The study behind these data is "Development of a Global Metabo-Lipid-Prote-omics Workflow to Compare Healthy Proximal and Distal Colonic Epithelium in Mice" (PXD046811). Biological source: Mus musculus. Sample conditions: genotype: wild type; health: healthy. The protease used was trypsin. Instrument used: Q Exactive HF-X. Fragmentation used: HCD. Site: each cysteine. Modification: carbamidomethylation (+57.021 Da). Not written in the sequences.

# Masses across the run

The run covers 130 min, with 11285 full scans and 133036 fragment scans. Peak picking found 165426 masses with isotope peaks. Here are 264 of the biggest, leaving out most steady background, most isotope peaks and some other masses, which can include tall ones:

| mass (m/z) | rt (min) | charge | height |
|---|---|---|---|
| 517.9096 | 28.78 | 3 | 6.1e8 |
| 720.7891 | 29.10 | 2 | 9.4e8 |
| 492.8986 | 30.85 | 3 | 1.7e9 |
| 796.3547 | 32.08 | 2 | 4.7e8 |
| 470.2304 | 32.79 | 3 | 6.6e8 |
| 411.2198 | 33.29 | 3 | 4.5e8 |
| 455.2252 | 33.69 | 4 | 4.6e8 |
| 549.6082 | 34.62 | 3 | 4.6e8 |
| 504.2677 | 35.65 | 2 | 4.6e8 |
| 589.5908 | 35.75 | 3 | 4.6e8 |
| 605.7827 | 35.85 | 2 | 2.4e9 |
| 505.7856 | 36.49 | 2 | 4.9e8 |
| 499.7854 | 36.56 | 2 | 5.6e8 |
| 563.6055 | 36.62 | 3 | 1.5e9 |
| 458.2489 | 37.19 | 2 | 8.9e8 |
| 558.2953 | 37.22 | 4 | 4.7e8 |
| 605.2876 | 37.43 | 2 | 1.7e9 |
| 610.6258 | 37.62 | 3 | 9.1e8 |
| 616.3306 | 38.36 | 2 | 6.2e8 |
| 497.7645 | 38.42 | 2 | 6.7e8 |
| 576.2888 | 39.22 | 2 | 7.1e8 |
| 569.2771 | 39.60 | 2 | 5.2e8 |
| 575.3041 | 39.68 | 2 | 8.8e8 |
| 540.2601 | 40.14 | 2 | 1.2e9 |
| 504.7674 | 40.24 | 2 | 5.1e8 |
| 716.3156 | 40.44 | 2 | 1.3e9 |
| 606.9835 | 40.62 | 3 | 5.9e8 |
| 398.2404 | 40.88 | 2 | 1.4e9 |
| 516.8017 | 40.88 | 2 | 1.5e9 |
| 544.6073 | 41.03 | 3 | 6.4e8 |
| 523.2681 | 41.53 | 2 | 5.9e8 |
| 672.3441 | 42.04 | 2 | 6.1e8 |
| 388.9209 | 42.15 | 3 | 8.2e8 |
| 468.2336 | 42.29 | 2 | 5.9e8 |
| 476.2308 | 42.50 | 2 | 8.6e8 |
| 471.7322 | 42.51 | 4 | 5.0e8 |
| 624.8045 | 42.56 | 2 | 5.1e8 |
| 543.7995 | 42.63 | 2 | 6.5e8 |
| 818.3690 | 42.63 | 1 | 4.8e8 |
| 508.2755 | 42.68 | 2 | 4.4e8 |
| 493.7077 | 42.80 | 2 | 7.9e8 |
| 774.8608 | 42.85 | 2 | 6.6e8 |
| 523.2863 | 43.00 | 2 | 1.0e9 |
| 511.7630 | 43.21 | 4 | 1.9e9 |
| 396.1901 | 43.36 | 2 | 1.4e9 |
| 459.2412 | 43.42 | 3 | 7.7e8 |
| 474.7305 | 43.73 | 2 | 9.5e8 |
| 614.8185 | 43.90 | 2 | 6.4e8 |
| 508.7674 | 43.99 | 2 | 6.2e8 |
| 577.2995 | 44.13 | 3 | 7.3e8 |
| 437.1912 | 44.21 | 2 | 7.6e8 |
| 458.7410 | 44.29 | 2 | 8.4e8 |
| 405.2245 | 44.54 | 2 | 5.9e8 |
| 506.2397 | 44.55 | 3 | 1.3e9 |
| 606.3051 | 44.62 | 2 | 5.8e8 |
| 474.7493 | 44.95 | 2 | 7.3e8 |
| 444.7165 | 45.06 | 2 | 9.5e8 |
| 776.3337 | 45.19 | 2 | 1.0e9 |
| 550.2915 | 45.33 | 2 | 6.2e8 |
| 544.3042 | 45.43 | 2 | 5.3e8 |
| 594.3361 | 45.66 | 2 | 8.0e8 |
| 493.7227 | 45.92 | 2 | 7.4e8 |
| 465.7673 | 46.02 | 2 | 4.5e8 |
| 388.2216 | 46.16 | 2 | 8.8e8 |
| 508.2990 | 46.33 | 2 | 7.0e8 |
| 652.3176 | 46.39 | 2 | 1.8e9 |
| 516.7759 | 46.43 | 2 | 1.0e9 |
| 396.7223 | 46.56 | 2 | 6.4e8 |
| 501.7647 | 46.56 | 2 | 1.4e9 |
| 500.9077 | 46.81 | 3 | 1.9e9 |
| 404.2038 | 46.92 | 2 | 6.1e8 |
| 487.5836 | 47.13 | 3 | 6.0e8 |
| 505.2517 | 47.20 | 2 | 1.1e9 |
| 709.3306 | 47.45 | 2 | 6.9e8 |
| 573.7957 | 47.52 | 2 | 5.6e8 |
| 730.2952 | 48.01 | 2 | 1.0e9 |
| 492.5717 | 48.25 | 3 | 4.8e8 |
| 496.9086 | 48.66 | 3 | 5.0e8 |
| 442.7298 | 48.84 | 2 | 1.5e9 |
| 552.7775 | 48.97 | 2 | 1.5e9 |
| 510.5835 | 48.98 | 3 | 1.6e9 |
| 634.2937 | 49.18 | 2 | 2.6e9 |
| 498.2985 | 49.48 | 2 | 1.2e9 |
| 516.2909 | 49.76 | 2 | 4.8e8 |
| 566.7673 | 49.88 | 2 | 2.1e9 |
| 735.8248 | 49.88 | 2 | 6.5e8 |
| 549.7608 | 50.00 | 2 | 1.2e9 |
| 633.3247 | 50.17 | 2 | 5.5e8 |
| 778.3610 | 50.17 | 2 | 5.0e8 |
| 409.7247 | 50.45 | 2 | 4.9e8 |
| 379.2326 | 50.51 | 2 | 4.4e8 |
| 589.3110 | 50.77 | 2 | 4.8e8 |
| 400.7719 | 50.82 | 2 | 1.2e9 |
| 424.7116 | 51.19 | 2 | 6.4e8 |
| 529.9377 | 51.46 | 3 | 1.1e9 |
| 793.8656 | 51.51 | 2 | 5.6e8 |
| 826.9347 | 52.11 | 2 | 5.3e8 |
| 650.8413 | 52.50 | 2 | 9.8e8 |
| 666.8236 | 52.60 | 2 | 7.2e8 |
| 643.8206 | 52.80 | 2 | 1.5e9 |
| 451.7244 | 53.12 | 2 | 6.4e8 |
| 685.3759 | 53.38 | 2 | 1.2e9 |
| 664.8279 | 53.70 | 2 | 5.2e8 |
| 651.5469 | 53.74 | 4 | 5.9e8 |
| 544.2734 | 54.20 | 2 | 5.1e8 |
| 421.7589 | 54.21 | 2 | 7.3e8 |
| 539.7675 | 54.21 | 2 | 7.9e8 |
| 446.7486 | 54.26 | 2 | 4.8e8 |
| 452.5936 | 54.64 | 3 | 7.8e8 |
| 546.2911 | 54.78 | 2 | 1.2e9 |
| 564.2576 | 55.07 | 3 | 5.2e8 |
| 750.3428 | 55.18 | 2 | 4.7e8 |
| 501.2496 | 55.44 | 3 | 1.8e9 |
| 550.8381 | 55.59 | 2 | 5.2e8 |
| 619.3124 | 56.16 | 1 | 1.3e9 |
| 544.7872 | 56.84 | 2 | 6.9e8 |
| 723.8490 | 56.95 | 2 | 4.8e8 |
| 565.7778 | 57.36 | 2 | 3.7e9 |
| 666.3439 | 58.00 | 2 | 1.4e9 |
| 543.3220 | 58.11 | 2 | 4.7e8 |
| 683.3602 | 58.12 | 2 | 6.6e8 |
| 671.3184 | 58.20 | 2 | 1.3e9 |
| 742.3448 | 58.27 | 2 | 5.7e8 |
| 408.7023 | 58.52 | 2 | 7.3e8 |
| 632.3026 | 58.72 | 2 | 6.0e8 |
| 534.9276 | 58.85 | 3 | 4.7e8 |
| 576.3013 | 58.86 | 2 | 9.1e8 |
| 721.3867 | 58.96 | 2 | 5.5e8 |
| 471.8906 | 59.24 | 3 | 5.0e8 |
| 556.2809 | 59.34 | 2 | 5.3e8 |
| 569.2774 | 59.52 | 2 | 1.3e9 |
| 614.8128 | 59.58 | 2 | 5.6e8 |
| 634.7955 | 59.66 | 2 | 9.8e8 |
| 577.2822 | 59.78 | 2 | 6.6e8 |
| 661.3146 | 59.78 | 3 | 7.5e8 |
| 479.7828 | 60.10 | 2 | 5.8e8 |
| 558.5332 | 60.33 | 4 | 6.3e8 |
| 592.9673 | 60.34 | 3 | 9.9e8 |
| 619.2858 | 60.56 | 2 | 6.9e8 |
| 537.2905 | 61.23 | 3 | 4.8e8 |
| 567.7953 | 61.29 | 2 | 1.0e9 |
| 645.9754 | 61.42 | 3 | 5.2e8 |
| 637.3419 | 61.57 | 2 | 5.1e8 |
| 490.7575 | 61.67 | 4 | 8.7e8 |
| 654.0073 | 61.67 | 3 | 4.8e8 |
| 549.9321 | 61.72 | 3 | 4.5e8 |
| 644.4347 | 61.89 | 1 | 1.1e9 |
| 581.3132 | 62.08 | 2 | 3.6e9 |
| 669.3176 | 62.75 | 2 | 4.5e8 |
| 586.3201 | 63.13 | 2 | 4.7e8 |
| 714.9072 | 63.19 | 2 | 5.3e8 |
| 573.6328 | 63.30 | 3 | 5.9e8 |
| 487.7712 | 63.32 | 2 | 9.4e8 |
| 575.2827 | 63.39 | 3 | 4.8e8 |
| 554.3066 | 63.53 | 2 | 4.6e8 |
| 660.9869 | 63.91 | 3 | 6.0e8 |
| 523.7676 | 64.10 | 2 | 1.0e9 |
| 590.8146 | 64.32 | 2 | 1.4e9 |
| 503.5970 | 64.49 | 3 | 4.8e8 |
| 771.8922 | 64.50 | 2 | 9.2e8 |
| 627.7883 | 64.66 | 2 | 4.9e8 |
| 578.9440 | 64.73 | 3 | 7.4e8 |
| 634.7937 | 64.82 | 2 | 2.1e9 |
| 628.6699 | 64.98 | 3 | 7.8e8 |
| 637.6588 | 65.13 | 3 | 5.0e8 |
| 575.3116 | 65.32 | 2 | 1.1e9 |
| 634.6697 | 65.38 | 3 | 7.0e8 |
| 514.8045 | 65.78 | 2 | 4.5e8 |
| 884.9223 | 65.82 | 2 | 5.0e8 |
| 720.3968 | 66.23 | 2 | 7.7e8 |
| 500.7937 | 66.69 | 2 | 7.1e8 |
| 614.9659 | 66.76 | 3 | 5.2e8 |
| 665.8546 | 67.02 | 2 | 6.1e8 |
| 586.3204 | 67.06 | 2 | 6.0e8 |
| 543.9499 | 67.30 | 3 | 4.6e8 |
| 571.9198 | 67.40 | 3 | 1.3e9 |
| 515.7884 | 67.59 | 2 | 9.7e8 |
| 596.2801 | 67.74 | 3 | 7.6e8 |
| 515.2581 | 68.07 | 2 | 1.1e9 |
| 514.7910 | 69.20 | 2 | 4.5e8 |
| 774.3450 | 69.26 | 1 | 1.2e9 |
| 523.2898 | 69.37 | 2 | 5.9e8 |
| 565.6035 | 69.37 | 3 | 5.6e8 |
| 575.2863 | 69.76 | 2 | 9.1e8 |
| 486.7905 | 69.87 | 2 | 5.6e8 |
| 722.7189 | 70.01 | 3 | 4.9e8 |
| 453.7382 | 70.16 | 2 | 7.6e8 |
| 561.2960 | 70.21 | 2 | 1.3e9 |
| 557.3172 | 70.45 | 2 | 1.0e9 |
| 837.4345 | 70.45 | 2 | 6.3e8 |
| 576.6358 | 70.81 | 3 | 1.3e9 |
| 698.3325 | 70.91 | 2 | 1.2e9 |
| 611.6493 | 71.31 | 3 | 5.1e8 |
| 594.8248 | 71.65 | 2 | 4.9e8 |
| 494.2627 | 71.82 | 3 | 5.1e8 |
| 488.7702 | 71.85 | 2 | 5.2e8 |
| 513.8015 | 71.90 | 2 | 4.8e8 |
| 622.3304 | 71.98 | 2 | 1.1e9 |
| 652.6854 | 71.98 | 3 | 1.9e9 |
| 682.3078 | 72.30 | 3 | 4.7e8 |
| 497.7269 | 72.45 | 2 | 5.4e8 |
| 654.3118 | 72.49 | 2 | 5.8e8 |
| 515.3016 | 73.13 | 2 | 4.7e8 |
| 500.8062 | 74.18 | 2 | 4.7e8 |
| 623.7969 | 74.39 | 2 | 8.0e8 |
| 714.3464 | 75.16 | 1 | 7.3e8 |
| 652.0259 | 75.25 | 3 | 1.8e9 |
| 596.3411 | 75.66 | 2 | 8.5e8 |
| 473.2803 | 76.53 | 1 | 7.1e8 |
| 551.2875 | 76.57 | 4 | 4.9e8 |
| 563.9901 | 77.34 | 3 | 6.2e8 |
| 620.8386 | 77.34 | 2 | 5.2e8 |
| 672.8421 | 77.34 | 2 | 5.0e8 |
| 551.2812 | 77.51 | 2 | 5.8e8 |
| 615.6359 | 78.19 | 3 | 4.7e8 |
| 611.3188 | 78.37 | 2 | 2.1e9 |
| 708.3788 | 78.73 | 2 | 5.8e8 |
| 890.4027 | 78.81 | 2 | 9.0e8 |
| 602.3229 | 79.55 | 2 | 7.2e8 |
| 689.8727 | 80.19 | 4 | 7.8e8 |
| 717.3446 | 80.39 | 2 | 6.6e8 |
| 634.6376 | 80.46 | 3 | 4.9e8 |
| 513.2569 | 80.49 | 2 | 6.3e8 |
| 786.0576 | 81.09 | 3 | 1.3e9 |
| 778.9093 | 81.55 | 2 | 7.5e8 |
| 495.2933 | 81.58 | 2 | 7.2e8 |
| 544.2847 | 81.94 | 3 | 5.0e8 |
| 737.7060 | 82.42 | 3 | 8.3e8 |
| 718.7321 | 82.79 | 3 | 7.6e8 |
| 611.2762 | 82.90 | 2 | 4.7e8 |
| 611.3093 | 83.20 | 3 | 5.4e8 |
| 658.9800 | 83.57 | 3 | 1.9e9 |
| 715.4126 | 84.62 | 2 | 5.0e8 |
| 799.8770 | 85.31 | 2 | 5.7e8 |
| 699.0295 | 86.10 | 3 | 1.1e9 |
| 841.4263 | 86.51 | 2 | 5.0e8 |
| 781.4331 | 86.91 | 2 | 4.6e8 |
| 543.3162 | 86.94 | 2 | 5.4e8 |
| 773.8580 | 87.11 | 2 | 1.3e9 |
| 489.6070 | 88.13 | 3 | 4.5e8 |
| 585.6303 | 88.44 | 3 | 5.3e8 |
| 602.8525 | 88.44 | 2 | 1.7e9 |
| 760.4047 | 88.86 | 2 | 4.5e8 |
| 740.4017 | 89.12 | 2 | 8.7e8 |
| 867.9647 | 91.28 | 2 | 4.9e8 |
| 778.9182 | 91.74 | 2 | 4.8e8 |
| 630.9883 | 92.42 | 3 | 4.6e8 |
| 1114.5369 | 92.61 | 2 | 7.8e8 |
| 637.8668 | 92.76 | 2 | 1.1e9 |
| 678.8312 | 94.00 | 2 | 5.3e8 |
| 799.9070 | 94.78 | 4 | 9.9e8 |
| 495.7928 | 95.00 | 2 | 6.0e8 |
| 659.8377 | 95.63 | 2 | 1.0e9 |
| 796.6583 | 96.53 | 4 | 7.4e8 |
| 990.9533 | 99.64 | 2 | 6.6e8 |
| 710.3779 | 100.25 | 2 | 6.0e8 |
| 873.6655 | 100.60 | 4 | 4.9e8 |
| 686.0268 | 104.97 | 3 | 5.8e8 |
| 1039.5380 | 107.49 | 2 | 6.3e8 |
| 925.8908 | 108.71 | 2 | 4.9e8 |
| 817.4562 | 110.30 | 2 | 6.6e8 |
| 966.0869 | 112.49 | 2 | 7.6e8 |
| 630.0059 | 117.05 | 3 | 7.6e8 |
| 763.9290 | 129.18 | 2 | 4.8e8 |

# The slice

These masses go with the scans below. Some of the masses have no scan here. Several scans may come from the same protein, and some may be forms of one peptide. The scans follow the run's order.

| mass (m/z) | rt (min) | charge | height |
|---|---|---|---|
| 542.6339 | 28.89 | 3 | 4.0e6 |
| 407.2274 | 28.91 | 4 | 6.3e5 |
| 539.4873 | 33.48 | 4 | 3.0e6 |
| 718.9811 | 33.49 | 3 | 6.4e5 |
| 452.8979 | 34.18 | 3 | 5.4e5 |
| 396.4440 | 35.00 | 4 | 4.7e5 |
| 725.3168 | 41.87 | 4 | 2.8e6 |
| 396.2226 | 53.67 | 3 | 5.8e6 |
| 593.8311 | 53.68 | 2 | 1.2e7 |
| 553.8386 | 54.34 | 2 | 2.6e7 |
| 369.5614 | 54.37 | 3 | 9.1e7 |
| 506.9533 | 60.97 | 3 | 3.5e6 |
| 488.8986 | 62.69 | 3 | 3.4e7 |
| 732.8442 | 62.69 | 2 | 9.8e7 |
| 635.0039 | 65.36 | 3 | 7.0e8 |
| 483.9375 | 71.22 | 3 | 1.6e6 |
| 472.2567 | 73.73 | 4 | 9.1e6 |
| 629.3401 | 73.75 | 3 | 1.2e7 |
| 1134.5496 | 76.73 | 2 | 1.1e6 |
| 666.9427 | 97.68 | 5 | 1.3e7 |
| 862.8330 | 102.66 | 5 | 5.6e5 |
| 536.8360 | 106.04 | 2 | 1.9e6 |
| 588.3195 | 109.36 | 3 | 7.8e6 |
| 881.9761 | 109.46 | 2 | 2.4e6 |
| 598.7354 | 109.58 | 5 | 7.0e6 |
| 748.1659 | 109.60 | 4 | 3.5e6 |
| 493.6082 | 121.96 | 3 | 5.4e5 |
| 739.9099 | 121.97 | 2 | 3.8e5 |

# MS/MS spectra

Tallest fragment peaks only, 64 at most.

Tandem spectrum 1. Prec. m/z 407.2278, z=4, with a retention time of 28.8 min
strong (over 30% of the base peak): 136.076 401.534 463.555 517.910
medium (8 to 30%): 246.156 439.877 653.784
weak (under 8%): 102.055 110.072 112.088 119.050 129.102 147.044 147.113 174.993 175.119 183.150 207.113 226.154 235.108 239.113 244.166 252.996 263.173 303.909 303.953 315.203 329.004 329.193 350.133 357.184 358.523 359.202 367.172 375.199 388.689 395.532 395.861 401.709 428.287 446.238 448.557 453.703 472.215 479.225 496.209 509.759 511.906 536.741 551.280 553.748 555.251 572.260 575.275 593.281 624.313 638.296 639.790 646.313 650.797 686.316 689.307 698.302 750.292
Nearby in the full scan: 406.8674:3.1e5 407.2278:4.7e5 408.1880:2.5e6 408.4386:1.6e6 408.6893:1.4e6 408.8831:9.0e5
Sequences that fit:
1) KVSKQEEASGGPLAPK - 90%
Protein: Vasodilator-stimulated phosphoprotein (Vasp, P70460)
Interpreted peaks: 147.113 y1, 244.166 y2, 428.287 y4, 263.173 y5^2, 315.203 b3, 551.280 b11^2, 129.102 y1-18, 226.154 y2-18, 102.055 immonium E

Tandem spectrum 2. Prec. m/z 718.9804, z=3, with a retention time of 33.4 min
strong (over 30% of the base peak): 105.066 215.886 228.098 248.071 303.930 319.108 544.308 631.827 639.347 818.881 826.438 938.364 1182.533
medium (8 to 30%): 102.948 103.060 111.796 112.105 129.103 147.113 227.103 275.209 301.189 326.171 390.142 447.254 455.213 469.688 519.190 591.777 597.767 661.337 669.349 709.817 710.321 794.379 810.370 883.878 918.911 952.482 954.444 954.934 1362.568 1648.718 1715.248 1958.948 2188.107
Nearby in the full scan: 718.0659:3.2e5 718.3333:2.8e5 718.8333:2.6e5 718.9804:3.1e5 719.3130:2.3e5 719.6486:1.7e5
Sequences that fit:
1) SCAAEPEVEPEAHEGDGDKK - 90%
Protein: Hepatoma-derived growth factor (Hdgf, P51859)
Interpreted peaks: 147.113 y1, 275.209 y2, 447.254 y4, 1182.533 y11, 591.777 y11^2, 818.881 y15^2, 918.911 y17^2, 954.444 y18^2, 248.071 b2, 319.108 b3, 390.142 b4, 519.190 b5, 129.103 y1-18, 810.370 y15-17^2, 326.171 int. PEV, 455.213 int. EPEV

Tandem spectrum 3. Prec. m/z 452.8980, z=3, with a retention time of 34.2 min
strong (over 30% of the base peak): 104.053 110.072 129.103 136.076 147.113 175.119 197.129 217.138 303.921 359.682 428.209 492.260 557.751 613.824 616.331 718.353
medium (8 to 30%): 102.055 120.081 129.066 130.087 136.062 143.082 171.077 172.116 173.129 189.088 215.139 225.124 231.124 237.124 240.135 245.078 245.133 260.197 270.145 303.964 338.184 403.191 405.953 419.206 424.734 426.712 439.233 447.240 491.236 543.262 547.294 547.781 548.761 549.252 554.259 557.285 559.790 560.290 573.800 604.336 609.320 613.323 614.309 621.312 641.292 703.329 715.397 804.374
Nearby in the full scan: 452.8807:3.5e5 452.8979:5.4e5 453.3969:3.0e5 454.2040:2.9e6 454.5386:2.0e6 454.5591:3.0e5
Sequences that fit:
1) MLEKHPEMVSR - 99%
Protein: Mast cell carboxypeptidase A (Cpa3, P15089)
Interpreted peaks: 175.119 y1, 492.260 y4, 621.312 y5, 718.353 y6, 359.682 y6^2, 428.209 y7^2, 613.323 y10^2, 245.133 b2, 419.206 y7-18^2, 547.781 y9-18^2, 217.138 a2, 102.055 immonium E, 104.053 immonium M, 110.072 immonium H, 613.824 y10^2 iso1

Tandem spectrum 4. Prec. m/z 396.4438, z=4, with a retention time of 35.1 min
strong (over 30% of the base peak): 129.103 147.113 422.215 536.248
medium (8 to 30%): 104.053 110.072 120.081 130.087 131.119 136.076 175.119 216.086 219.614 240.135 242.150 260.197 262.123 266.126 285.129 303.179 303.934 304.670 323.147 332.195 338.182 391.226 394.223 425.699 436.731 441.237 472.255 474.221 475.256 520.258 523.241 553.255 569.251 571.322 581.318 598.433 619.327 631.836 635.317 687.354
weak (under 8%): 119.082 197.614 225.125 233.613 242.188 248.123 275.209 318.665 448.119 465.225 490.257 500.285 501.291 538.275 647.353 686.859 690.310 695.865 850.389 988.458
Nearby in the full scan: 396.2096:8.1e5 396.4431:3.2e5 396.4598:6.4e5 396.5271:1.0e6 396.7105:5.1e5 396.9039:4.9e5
Sequences that fit:
1) GRDHGIPPYHDYR - 99%
Protein: Peroxidasin homolog (Pxdn, Q3UQ28)
Interpreted peaks: 175.119 y1, 338.182 y2, 850.389 y6, 425.699 y6^2, 474.221 y7^2, 233.613 b4^2, 523.241 b5, 262.123 b5^2, 318.665 b6^2, 465.225 y7-18^2, 110.072 immonium H, 136.076 immonium Y

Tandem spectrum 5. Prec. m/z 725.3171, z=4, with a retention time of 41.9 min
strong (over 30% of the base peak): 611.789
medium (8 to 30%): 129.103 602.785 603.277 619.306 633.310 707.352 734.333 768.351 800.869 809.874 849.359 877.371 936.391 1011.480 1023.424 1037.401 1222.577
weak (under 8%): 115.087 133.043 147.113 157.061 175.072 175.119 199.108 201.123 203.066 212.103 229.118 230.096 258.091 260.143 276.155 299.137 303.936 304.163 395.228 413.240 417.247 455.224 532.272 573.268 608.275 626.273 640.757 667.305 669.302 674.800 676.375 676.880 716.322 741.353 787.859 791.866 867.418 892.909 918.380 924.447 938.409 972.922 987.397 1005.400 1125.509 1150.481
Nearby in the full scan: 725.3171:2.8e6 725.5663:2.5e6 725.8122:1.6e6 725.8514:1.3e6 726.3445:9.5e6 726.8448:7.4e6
Sequences that fit:
1) MKSSSSVTTSEAHPSTPCSSDDSDLER - 99%
Protein: Vasodilator-stimulated phosphoprotein (Vasp, P70460)
Interpreted peaks: 175.119 y1, 304.163 y2, 417.247 y3, 532.272 y4, 619.306 y5, 734.333 y6, 849.359 y7, 936.391 y8, 1023.424 y9, 640.757 y11^2, 260.143 b2, 608.275 b6, 455.224 b9^2, 1125.509 b11, 667.305 b13^2, 809.874 b16^2, 938.409 b18^2, 716.322 y6-18, 918.380 y8-18, 800.869 b16-18^2, 972.922 b19-18^2, 133.043 immonium C(cam)

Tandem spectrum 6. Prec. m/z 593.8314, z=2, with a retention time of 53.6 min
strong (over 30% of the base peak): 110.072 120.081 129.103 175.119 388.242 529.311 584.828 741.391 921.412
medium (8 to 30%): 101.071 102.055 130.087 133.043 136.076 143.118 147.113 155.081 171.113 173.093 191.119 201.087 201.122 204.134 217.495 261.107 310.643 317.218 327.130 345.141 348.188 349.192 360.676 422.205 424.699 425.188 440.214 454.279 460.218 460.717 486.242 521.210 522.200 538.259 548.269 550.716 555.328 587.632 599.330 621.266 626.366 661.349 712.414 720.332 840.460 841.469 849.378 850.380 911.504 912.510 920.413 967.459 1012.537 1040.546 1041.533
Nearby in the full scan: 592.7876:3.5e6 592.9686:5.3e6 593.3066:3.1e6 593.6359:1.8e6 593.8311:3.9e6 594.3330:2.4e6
Sequences that fit:
1) EGASILLDGRR - 90%
Protein: Methylmalonate-semialdehyde/malonate-semialdehyde dehydrogenase [acylating], mitochondrial (Aldh6a1, Q9EQ20)
Interpreted peaks: 175.119 y1, 388.242 y3, 529.311 y10^2, 345.141 b4, 1012.537 b10, 486.242 y4-17, 599.330 y5-17, 712.414 y6-17, 327.130 b4-18, 440.214 b5-18, 102.055 a1, 584.828 prec-18^2
Probably mixed in: QDGTHVVEAVDATHIGK, charge 3, m/z 592.97; its peaks: 147.113 y1, 204.134 y2, 317.218 y3, 454.279 y4, 555.328 y5, 626.366 y6, 741.391 y7, 840.460 y8, 1040.546 y10

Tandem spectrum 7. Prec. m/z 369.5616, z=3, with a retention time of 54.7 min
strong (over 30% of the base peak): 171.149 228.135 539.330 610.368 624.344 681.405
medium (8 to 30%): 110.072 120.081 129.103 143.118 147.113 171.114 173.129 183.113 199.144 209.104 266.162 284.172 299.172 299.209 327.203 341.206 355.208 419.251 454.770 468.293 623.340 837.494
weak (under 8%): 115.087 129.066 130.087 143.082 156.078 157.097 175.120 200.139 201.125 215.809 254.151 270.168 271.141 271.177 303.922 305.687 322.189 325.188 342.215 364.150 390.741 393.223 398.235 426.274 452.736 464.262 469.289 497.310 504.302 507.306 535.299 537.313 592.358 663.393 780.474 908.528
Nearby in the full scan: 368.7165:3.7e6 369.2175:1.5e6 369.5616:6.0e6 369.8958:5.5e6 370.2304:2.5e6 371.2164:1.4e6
Sequences that fit:
1) VVAGVAAALAHK - 99%
Protein: a variant or close relative of Hemoglobin subunit beta-1 (Hbb-b1, P02088)
Interpreted peaks: 147.113 y1, 284.172 y2, 355.208 y3, 468.293 y4, 539.330 y5, 270.168 y5^2, 610.368 y6, 305.687 y6^2, 681.405 y7, 341.206 y7^2, 780.474 y8, 390.741 y8^2, 837.494 y9, 419.251 y9^2, 908.528 y10, 454.770 y10^2, 504.302 y11^2, 199.144 b2, 327.203 b4, 426.274 b5, 497.310 b6, 129.103 y1-18, 130.087 y1-17, 266.162 y2-18, 171.149 a2, 299.209 a4, 115.087 int. AA-28, 129.066 int. AG, 143.082 int. AA, 143.118 int. VA-28, 157.097 int. GV, 171.114 int. VA, 209.104 int. AH, 228.135 int. VAG, 299.172 int. AGVA, 322.189 int. LAH, 393.223 int. ALAH, 110.072 immonium H

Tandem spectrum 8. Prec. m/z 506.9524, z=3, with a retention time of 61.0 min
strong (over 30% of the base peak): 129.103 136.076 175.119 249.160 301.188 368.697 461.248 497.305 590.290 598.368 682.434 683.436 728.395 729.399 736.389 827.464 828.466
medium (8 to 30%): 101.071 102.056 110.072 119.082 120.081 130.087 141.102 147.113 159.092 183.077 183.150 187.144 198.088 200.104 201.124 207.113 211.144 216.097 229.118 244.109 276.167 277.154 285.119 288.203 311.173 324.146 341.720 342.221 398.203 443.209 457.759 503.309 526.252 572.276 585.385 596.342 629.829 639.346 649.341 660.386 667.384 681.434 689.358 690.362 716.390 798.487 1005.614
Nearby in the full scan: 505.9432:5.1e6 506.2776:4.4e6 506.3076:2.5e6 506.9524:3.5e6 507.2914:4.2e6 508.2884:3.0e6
Sequences that fit:
1) AQGWAPLKAPPTPGK - 90%
Protein: Copine-1 (Cpne1, Q8C166)
Interpreted peaks: 147.113 y1, 301.188 y3, 596.342 y6, 667.384 y7, 1005.614 y10, 503.309 y10^2, 660.386 y13^2, 200.104 b2, 443.209 b4, 129.103 y1-18, 130.087 y1-17, 183.077 b2-17, 101.071 immonium Q, 159.092 immonium W
Probably mixed in: TIRDLEVVEGSAAR, charge 3, m/z 505.94; its peaks: 175.119 y1, 461.248 y5, 590.290 y6, 689.358 y7, 728.395 b6, 827.464 b7

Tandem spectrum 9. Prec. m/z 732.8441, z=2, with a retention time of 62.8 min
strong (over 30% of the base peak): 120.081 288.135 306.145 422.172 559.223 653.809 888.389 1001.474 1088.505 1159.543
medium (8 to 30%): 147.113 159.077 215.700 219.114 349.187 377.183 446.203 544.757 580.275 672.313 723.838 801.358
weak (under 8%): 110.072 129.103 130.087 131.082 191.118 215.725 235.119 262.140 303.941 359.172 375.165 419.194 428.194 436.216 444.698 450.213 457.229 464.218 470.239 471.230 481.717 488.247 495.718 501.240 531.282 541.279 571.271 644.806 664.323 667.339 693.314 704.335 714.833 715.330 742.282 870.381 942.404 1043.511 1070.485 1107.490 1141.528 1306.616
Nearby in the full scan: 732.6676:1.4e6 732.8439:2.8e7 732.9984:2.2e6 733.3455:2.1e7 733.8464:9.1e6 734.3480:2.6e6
Sequences that fit:
1) GTFASLSELHCDK - 99%
Protein: Hemoglobin subunit beta-1 (Hbb-b1, P02088) (or a close relative)
Interpreted peaks: 147.113 y1, 262.140 y2, 422.172 y3, 672.313 y5, 801.358 y6, 888.389 y7, 444.698 y7^2, 1001.474 y8, 501.240 y8^2, 1088.505 y9, 544.757 y9^2, 1159.543 y10, 580.275 y10^2, 1306.616 y11, 653.809 y11^2, 704.335 y12^2, 159.077 b2, 306.145 b3, 377.183 b4, 464.218 b5, 1043.511 b10, 129.103 y1-18, 130.087 y1-17, 870.381 y7-18, 1070.485 y9-18, 1141.528 y10-18, 571.271 y10-18^2, 644.806 y11-18^2, 288.135 b3-18, 359.172 b4-18, 446.203 b5-18, 131.082 a2, 349.187 a4, 436.216 a5, 723.838 prec-18^2, 191.118 int. FA-28, 219.114 int. FA, 110.072 immonium H, 120.081 immonium F

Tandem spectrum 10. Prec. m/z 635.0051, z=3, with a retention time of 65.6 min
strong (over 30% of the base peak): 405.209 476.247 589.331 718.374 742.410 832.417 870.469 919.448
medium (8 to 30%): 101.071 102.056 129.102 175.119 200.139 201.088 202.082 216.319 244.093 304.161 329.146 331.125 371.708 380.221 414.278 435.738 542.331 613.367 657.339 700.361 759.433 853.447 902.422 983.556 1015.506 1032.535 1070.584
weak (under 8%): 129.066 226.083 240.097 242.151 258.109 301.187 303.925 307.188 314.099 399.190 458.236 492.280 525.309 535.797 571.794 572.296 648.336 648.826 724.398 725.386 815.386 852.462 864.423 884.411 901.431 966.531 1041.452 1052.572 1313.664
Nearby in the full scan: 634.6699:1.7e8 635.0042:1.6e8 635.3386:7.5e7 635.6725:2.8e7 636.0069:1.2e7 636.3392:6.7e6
Sequences that fit: no confident match

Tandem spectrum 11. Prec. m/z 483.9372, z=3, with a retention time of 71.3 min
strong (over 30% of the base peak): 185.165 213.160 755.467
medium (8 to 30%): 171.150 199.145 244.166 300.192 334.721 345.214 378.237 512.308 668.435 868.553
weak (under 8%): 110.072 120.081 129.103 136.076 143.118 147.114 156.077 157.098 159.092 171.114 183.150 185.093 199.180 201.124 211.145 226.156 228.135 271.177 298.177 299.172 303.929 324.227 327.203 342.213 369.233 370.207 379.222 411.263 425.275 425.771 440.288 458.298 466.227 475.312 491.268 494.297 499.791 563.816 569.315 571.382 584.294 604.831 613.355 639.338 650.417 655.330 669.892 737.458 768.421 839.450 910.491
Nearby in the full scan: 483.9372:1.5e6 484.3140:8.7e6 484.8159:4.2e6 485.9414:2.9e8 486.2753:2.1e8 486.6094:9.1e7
Sequences that fit: no reliable match

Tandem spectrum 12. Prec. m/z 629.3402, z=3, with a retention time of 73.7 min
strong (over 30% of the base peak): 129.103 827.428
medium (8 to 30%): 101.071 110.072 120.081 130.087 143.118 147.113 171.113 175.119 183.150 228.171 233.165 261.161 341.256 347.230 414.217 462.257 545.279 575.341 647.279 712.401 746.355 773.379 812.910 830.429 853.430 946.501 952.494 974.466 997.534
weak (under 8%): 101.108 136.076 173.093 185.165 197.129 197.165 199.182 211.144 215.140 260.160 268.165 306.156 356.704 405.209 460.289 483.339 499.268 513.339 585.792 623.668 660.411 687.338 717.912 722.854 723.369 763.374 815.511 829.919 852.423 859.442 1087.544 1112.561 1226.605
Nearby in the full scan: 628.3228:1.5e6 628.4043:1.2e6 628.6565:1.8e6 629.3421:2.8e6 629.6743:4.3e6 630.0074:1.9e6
Sequences that fit:
1) KVITAFNDGLN(deam)HLDSLK - 99%
Protein: Hemoglobin subunit beta-1 (Hbb-b1, P02088) (or a close relative)
Interpreted peaks: 147.113 y1, 347.230 y3, 462.257 y4, 575.341 y5, 712.401 y6, 356.704 y6^2, 827.428 y7, 414.217 y7^2, 997.534 y9, 499.268 y9^2, 1112.561 y10, 1226.605 y11, 687.338 y12^2, 722.854 y13^2, 773.379 y14^2, 829.919 y15^2, 228.171 b2, 341.256 b3, 513.339 b5, 660.411 b6, 946.501 b9, 129.103 y1-18, 130.087 y1-17, 405.209 y7-18^2, 211.144 b2-17, 101.108 a1, 623.668 prec-17^3, 143.118 int. GL-28, 171.113 int. GL, 173.093 int. TA, 197.129 int. IT-18, 215.140 int. IT, 110.072 immonium H, 120.081 immonium F, 830.429 y15^2 iso1

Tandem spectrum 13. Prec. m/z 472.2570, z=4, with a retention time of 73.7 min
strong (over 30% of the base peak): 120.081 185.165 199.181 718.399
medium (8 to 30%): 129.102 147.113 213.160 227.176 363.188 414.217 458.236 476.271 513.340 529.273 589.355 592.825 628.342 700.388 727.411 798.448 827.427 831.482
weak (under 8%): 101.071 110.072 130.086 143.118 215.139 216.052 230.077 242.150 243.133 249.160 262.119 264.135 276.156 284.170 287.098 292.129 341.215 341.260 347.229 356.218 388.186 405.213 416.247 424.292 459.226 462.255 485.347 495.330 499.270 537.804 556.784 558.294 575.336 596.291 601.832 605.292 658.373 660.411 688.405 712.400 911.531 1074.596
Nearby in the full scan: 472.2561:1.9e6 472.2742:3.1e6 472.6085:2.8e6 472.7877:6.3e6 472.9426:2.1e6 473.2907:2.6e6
Same neutral mass as scan 12, at another charge and at about the same time. The peaks in common include that scan's y1, y3, y4, y5, y6, y7, y7^2 and y9^2.
Sequences that fit:
1) KVITAFNDGLN(deam)HLDSLK - 99%
Protein: Hemoglobin subunit beta-1 (Hbb-b1, P02088) (or a close relative)
Interpreted peaks: 147.113 y1, 347.229 y3, 462.255 y4, 575.336 y5, 712.400 y6, 827.427 y7, 414.217 y7^2, 499.270 y9^2, 556.784 y10^2, 513.340 b5, 660.411 b6, 129.102 y1-18, 130.086 y1-17, 405.213 y7-18^2, 605.292 y11-17^2, 424.292 b4-18, 495.330 b5-18, 485.347 a5, 287.098 int. NDG, 110.072 immonium H, 120.081 immonium F

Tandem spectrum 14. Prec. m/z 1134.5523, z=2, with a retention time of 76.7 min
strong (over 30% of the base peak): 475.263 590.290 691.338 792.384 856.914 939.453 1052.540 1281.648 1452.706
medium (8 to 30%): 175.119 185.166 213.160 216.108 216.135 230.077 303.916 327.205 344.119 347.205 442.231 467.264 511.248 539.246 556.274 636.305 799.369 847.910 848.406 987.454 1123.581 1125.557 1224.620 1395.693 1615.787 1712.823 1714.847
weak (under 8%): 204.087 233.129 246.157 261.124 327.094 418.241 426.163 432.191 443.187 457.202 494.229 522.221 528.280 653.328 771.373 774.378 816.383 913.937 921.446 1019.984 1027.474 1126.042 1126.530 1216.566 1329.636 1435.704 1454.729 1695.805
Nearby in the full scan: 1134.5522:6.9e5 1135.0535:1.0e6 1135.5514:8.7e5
Sequences that fit:
1) IVNDNPYGNGTAIFTTN(deam)GATAR - 99%
Protein: Methylmalonate-semialdehyde/malonate-semialdehyde dehydrogenase [acylating], mitochondrial (Aldh6a1, Q9EQ20)
Interpreted peaks: 175.119 y1, 246.157 y2, 347.205 y3, 418.241 y4, 475.263 y5, 590.290 y6, 691.338 y7, 792.384 y8, 939.453 y9, 1052.540 y10, 1123.581 y11, 1224.620 y12, 1281.648 y13, 1395.693 y14, 1452.706 y15, 1615.787 y16, 1712.823 y17, 856.914 y17^2, 913.937 y18^2, 213.160 b2, 327.205 b3, 442.231 b4, 556.274 b5, 653.328 b6, 816.383 b7, 987.454 b9, 1216.566 b12, 1329.636 b13, 774.378 y8-18, 921.446 y9-18, 1695.805 y17-17, 847.910 y17-18^2, 848.406 y17-17^2, 539.246 b5-17, 636.305 b6-17, 799.369 b7-17, 185.166 a2, 528.280 a5, 1125.557 prec-18^2, 1126.042 prec-17^2, 230.077 int. ND, 233.129 int. PY-28, 261.124 int. PY, 344.119 int. NDN, 432.191 int. NPYG, 443.187 int. VNDN

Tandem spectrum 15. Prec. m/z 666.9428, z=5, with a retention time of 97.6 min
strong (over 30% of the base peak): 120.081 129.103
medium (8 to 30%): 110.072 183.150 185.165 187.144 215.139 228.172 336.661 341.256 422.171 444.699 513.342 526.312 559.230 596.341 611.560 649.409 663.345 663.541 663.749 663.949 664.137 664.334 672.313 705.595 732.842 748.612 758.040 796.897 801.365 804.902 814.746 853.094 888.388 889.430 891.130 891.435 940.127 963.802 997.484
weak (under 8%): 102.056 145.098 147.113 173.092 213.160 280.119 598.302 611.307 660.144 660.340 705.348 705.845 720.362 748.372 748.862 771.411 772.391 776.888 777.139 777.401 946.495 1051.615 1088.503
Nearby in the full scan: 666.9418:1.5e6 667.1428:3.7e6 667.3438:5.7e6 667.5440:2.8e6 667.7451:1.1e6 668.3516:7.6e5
Relative to scan 9, the neutral mass is about 1866.00 Da heavier. Shared peaks include that scan's y1, y3, y5, y6, y7, y7^2 and y9.
Sequences that fit:
1) KVITAFNDGLNHLDSLKGTFASLSELHCDK - 99%
Protein: Hemoglobin subunit beta-1 (Hbb-b1, P02088) (or a close relative)
Interpreted peaks: 147.113 y1, 422.171 y3, 559.230 y4, 280.119 y4^2, 672.313 y5, 336.661 y5^2, 801.365 y6, 888.388 y7, 444.699 y7^2, 1088.503 y9, 732.842 y13^2, 796.897 y14^2, 598.302 y16^3, 758.040 y20^3, 814.746 y22^3, 853.094 y23^3, 940.127 y25^3, 963.802 y26^3, 997.484 y27^3, 228.172 b2, 341.256 b3, 513.342 b5, 946.495 b9, 129.103 y1-18, 804.902 b15-17^2, 663.345 prec-18^5, 663.541 prec-17^5, 145.098 int. TA-28, 173.092 int. TA, 185.165 int. VI-28, 187.144 int. IT-28, 213.160 int. VI, 215.139 int. IT, 102.056 immonium E, 110.072 immonium H, 120.081 immonium F

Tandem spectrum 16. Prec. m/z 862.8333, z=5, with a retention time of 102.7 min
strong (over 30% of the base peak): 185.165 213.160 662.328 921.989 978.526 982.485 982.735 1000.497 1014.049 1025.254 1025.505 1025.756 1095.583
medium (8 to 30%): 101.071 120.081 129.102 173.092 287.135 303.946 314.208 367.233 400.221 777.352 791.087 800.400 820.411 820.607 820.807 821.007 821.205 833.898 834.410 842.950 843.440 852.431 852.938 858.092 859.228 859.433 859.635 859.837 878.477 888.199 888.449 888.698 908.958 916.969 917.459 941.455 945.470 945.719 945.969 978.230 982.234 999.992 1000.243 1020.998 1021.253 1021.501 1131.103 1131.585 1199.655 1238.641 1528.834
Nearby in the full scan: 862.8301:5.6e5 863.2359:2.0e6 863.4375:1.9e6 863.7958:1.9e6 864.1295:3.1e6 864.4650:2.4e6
Sequences that fit:
1) VITAFNDGLNHLDSLKGTFASLSELHCDKLHVDPENFR - 60%
Protein: Hemoglobin subunit beta-1 (Hbb-b1, P02088) (or a close relative), if the peptide is right
Interpreted peaks: 662.328 y5, 777.352 y6, 833.898 y13^2, 858.092 y22^3, 213.160 b2, 314.208 b3, 367.233 b4-18, 800.400 b8-18, 185.165 a2, 859.228 prec-18^5, 859.433 prec-17^5, 120.081 immonium F, 859.635 prec-17^5 iso1, 859.837 prec-17^5 iso2

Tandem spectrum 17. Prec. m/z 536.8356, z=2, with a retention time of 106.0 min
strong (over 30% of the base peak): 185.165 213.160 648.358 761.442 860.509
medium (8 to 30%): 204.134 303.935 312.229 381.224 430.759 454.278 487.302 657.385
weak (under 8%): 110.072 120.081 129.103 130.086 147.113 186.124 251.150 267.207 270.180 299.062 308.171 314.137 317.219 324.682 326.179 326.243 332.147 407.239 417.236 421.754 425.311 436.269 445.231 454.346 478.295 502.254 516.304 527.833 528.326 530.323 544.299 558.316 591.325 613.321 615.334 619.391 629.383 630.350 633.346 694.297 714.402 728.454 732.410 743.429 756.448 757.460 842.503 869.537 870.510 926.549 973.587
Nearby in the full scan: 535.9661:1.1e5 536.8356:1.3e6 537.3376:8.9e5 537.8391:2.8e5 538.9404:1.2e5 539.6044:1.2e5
Sequences that fit:
1) VIVLGHHLGK - 99%
Protein: Hemoglobin subunit beta-1 (Hbb-b1, P02088) (or a close relative)
Interpreted peaks: 147.113 y1, 204.134 y2, 317.219 y3, 454.278 y4, 648.358 y6, 324.682 y6^2, 761.442 y7, 381.224 y7^2, 860.509 y8, 430.759 y8^2, 973.587 y9, 487.302 y9^2, 213.160 b2, 312.229 b3, 425.311 b4, 619.391 b6, 756.448 b7, 869.537 b8, 926.549 b9, 129.103 y1-18, 130.086 y1-17, 186.124 y2-18, 436.269 y4-18, 185.165 a2, 728.454 a7, 527.833 prec-18^2, 528.326 prec-17^2, 251.150 int. HL, 270.180 int. VLG, 308.171 int. LGH, 326.243 int. IVL, 332.147 int. GHH, 407.239 int. VLGH, 445.231 int. LGHH, 110.072 immonium H

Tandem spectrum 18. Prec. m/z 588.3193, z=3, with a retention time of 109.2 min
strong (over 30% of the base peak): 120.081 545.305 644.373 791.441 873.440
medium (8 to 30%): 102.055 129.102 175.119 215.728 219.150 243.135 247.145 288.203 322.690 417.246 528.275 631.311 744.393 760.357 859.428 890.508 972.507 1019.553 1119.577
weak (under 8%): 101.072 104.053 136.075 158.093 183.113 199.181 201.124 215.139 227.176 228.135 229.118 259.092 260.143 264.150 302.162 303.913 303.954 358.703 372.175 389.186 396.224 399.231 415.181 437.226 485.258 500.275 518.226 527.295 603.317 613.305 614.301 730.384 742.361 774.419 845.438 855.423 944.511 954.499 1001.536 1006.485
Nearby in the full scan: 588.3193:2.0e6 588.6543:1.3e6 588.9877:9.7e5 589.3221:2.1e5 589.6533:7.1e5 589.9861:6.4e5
Sequences that fit:
1) MKEEIIEVFVQELR - 99%
Protein: Vasodilator-stimulated phosphoprotein (Vasp, P70460)
Interpreted peaks: 175.119 y1, 288.203 y2, 417.246 y3, 545.305 y4, 644.373 y5, 322.690 y5^2, 791.441 y6, 396.224 y6^2, 890.508 y7, 1019.553 y8, 260.143 b2, 389.186 b3, 518.226 b4, 631.311 b5, 744.393 b6, 873.440 b7, 437.226 b7^2, 972.507 b8, 1119.577 b9, 158.093 y1-17, 399.231 y3-18, 527.295 y4-18, 528.275 y4-17, 264.150 y4-18^2, 774.419 y6-17, 1001.536 y8-18, 613.305 b5-18, 855.423 b7-18, 954.499 b8-18, 603.317 a5, 845.438 a7, 944.511 a8, 199.181 int. II-28, 201.124 int. EV-28, 215.139 int. EI-28, 219.150 int. VF-28, 227.176 int. II, 228.135 int. VQ, 229.118 int. EV, 243.135 int. EI, 247.145 int. VF, 259.092 int. EE, 372.175 int. EEI, 485.258 int. EEII, 500.275 int. KEEI, 101.072 immonium Q, 102.055 immonium E, 104.053 immonium M, 120.081 immonium F

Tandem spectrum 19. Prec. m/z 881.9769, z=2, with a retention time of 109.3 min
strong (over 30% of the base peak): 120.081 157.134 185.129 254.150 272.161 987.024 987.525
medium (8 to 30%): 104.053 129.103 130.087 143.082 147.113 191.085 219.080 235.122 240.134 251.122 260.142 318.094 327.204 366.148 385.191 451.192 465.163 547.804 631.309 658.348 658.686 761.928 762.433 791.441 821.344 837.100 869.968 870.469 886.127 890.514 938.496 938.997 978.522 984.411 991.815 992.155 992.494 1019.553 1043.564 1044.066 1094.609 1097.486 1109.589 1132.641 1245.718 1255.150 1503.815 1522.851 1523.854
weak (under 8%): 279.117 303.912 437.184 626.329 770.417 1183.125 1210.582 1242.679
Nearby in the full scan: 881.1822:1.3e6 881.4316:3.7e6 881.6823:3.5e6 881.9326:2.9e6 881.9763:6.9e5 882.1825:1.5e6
Same neutral mass as scan 18, in a different charge state and at about the same time. Shared peaks include scan 18's b2, b5, y6, y7 and y8.
Sequences that fit:
1) MKEEIIEVFVQELR - 90%
Protein: Vasodilator-stimulated phosphoprotein (Vasp, P70460)
Interpreted peaks: 791.441 y6, 890.514 y7, 1019.553 y8, 1132.641 y9, 1245.718 y10, 1503.815 y12, 260.142 b2, 631.309 b5, 104.053 immonium M, 120.081 immonium F

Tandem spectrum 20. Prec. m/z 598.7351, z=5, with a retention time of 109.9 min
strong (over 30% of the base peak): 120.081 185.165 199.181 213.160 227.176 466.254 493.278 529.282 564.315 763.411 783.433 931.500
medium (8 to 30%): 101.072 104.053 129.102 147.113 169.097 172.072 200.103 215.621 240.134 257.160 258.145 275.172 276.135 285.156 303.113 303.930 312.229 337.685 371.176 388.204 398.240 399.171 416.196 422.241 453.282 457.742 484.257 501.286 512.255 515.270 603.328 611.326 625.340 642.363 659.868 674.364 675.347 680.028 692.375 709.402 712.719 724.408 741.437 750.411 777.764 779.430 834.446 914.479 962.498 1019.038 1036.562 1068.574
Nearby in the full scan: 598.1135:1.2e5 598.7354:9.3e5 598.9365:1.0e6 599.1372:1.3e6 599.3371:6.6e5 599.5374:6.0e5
Sequences that fit:
1) LLGNMIVIVLGHHLGKDFTPAAQAAFQK - 99%
Protein: Hemoglobin subunit beta-1 (Hbb-b1, P02088) (or a close relative)
Interpreted peaks: 147.113 y1, 275.172 y2, 422.241 y3, 493.278 y4, 564.315 y5, 692.375 y6, 763.411 y7, 834.446 y8, 931.500 y9, 466.254 y9^2, 962.498 y18^2, 1019.038 y19^2, 1068.574 y20^2, 712.719 y20^3, 750.411 y21^3, 783.433 y22^3, 227.176 b2, 398.240 b4, 529.282 b5, 642.363 b6, 741.437 b7, 129.102 y1-18, 257.160 y2-18, 258.145 y2-17, 675.347 y6-17, 914.479 y9-17, 457.742 y9-17^2, 512.255 b5-17, 625.340 b6-17, 724.408 b7-17, 199.181 a2, 501.286 a5, 169.097 int. PA, 172.072 int. GN, 185.165 int. IV-28, 200.103 int. AQ, 213.160 int. IV, 240.134 int. PAA, 276.135 int. FQ, 285.156 int. LGN, 303.113 int. GNM, 312.229 int. VIV, 416.196 int. LGNM, 101.072 immonium Q, 104.053 immonium M, 120.081 immonium F

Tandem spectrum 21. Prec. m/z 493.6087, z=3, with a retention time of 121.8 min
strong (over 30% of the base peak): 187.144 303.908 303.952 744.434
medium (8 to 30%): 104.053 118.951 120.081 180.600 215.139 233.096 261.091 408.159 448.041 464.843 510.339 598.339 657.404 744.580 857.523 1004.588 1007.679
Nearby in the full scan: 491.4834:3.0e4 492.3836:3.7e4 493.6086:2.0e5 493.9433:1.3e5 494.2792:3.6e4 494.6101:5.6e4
Sequences that fit:
1) TIMEFLSFLHLK - 99%
Protein: Galanin peptides (Gal, P47212)
Interpreted peaks: 510.339 y4, 657.404 y5, 744.434 y6, 857.523 y7, 1004.588 y8, 215.139 b2, 187.144 a2, 233.096 int. ME-28, 261.091 int. ME, 408.159 int. MEF, 104.053 immonium M, 120.081 immonium F

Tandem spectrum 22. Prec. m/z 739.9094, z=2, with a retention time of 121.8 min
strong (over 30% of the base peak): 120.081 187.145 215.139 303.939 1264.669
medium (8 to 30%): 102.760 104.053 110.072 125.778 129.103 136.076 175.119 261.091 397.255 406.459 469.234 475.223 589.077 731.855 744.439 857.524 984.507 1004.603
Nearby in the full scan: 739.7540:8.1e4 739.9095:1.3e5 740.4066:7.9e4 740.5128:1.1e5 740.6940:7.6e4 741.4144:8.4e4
Same neutral mass as scan 21, at another charge and at about the same time. Recurring here: that scan's b2, y6, y7 and y8.
Sequences that fit:
1) TIMEFLSFLHLK - 90%
Protein: Galanin peptides (Gal, P47212)
Interpreted peaks: 397.255 y3, 744.439 y6, 857.524 y7, 1004.603 y8, 1264.669 y10, 215.139 b2, 475.223 b4, 129.103 y1-18, 187.145 a2, 261.091 int. ME, 104.053 immonium M, 110.072 immonium H, 120.081 immonium F

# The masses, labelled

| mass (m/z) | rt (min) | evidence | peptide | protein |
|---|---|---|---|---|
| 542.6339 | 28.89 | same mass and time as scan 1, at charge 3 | KVSKQEEASGGPLAPK | Vasp |
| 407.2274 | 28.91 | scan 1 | KVSKQEEASGGPLAPK | Vasp |
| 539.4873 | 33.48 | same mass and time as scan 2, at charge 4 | SCAAEPEVEPEAHEGDGDKK | Hdgf |
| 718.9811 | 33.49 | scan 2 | SCAAEPEVEPEAHEGDGDKK | Hdgf |
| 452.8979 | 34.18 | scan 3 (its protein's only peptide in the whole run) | MLEKHPEMVSR | Cpa3 (rests on one peptide) |
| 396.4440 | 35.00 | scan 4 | GRDHGIPPYHDYR | Pxdn |
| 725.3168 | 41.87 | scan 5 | MKSSSSVTTSEAHPSTPCSSDDSDLER | Vasp |
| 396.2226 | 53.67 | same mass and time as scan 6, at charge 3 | EGASILLDGRR | Aldh6a1 |
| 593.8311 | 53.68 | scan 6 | EGASILLDGRR | Aldh6a1 |
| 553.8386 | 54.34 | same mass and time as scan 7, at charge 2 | VVAGVAAALAHK | a variant or close relative of Hbb-b1 |
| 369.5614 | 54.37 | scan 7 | VVAGVAAALAHK | a variant or close relative of Hbb-b1 |
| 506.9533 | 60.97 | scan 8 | AQGWAPLKAPPTPGK | Cpne1 |
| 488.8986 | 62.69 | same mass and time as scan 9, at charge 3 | GTFASLSELHCDK | Hbb-b1 (or a close relative) |
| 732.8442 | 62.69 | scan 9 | GTFASLSELHCDK | Hbb-b1 (or a close relative) |
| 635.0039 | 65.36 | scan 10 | unknown | - |
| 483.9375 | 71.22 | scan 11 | unknown | - |
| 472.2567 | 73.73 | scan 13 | KVITAFNDGLN(deam)HLDSLK | Hbb-b1 (or a close relative) |
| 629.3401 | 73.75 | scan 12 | KVITAFNDGLN(deam)HLDSLK | Hbb-b1 (or a close relative) |
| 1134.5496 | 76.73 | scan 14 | IVNDNPYGNGTAIFTTN(deam)GATAR | Aldh6a1 |
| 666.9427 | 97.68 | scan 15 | KVITAFNDGLNHLDSLKGTFASLSELHCDK | Hbb-b1 (or a close relative) |
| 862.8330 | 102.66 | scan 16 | VITAFNDGLNHLDSLKGTFASLSELHCDKLHVDPENFR (uncertain) | Hbb-b1 (or a close relative), if the peptide is right |
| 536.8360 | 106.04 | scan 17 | VIVLGHHLGK | Hbb-b1 (or a close relative) |
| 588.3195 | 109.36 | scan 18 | MKEEIIEVFVQELR | Vasp |
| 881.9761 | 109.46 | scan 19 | MKEEIIEVFVQELR | Vasp |
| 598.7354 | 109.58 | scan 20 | LLGNMIVIVLGHHLGKDFTPAAQAAFQK | Hbb-b1 (or a close relative) |
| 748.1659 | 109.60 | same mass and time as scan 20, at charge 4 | LLGNMIVIVLGHHLGKDFTPAAQAAFQK | Hbb-b1 (or a close relative) |
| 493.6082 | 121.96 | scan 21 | TIMEFLSFLHLK | Gal |
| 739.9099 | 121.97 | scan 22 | TIMEFLSFLHLK | Gal |

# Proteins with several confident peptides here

- Scans 1, 5, 18 and 19: 3 peptides of Vasodilator-stimulated phosphoprotein (Vasp, P70460). These scans cover residues 233-248, 315-341 and 357-370 of its 375 residues.
- Scans 6 and 14: 2 peptides of Methylmalonate-semialdehyde/malonate-semialdehyde dehydrogenase [acylating], mitochondrial (Aldh6a1, Q9EQ20). These scans cover residues 377-387 and 437-458 of its 535 residues.
- Scans 7, 9, 12, 13, 15, 17 and 20: 6 peptides of Hemoglobin subunit beta-1 (Hbb-b1, P02088) or of its close relatives. Scan 16 may belong here too.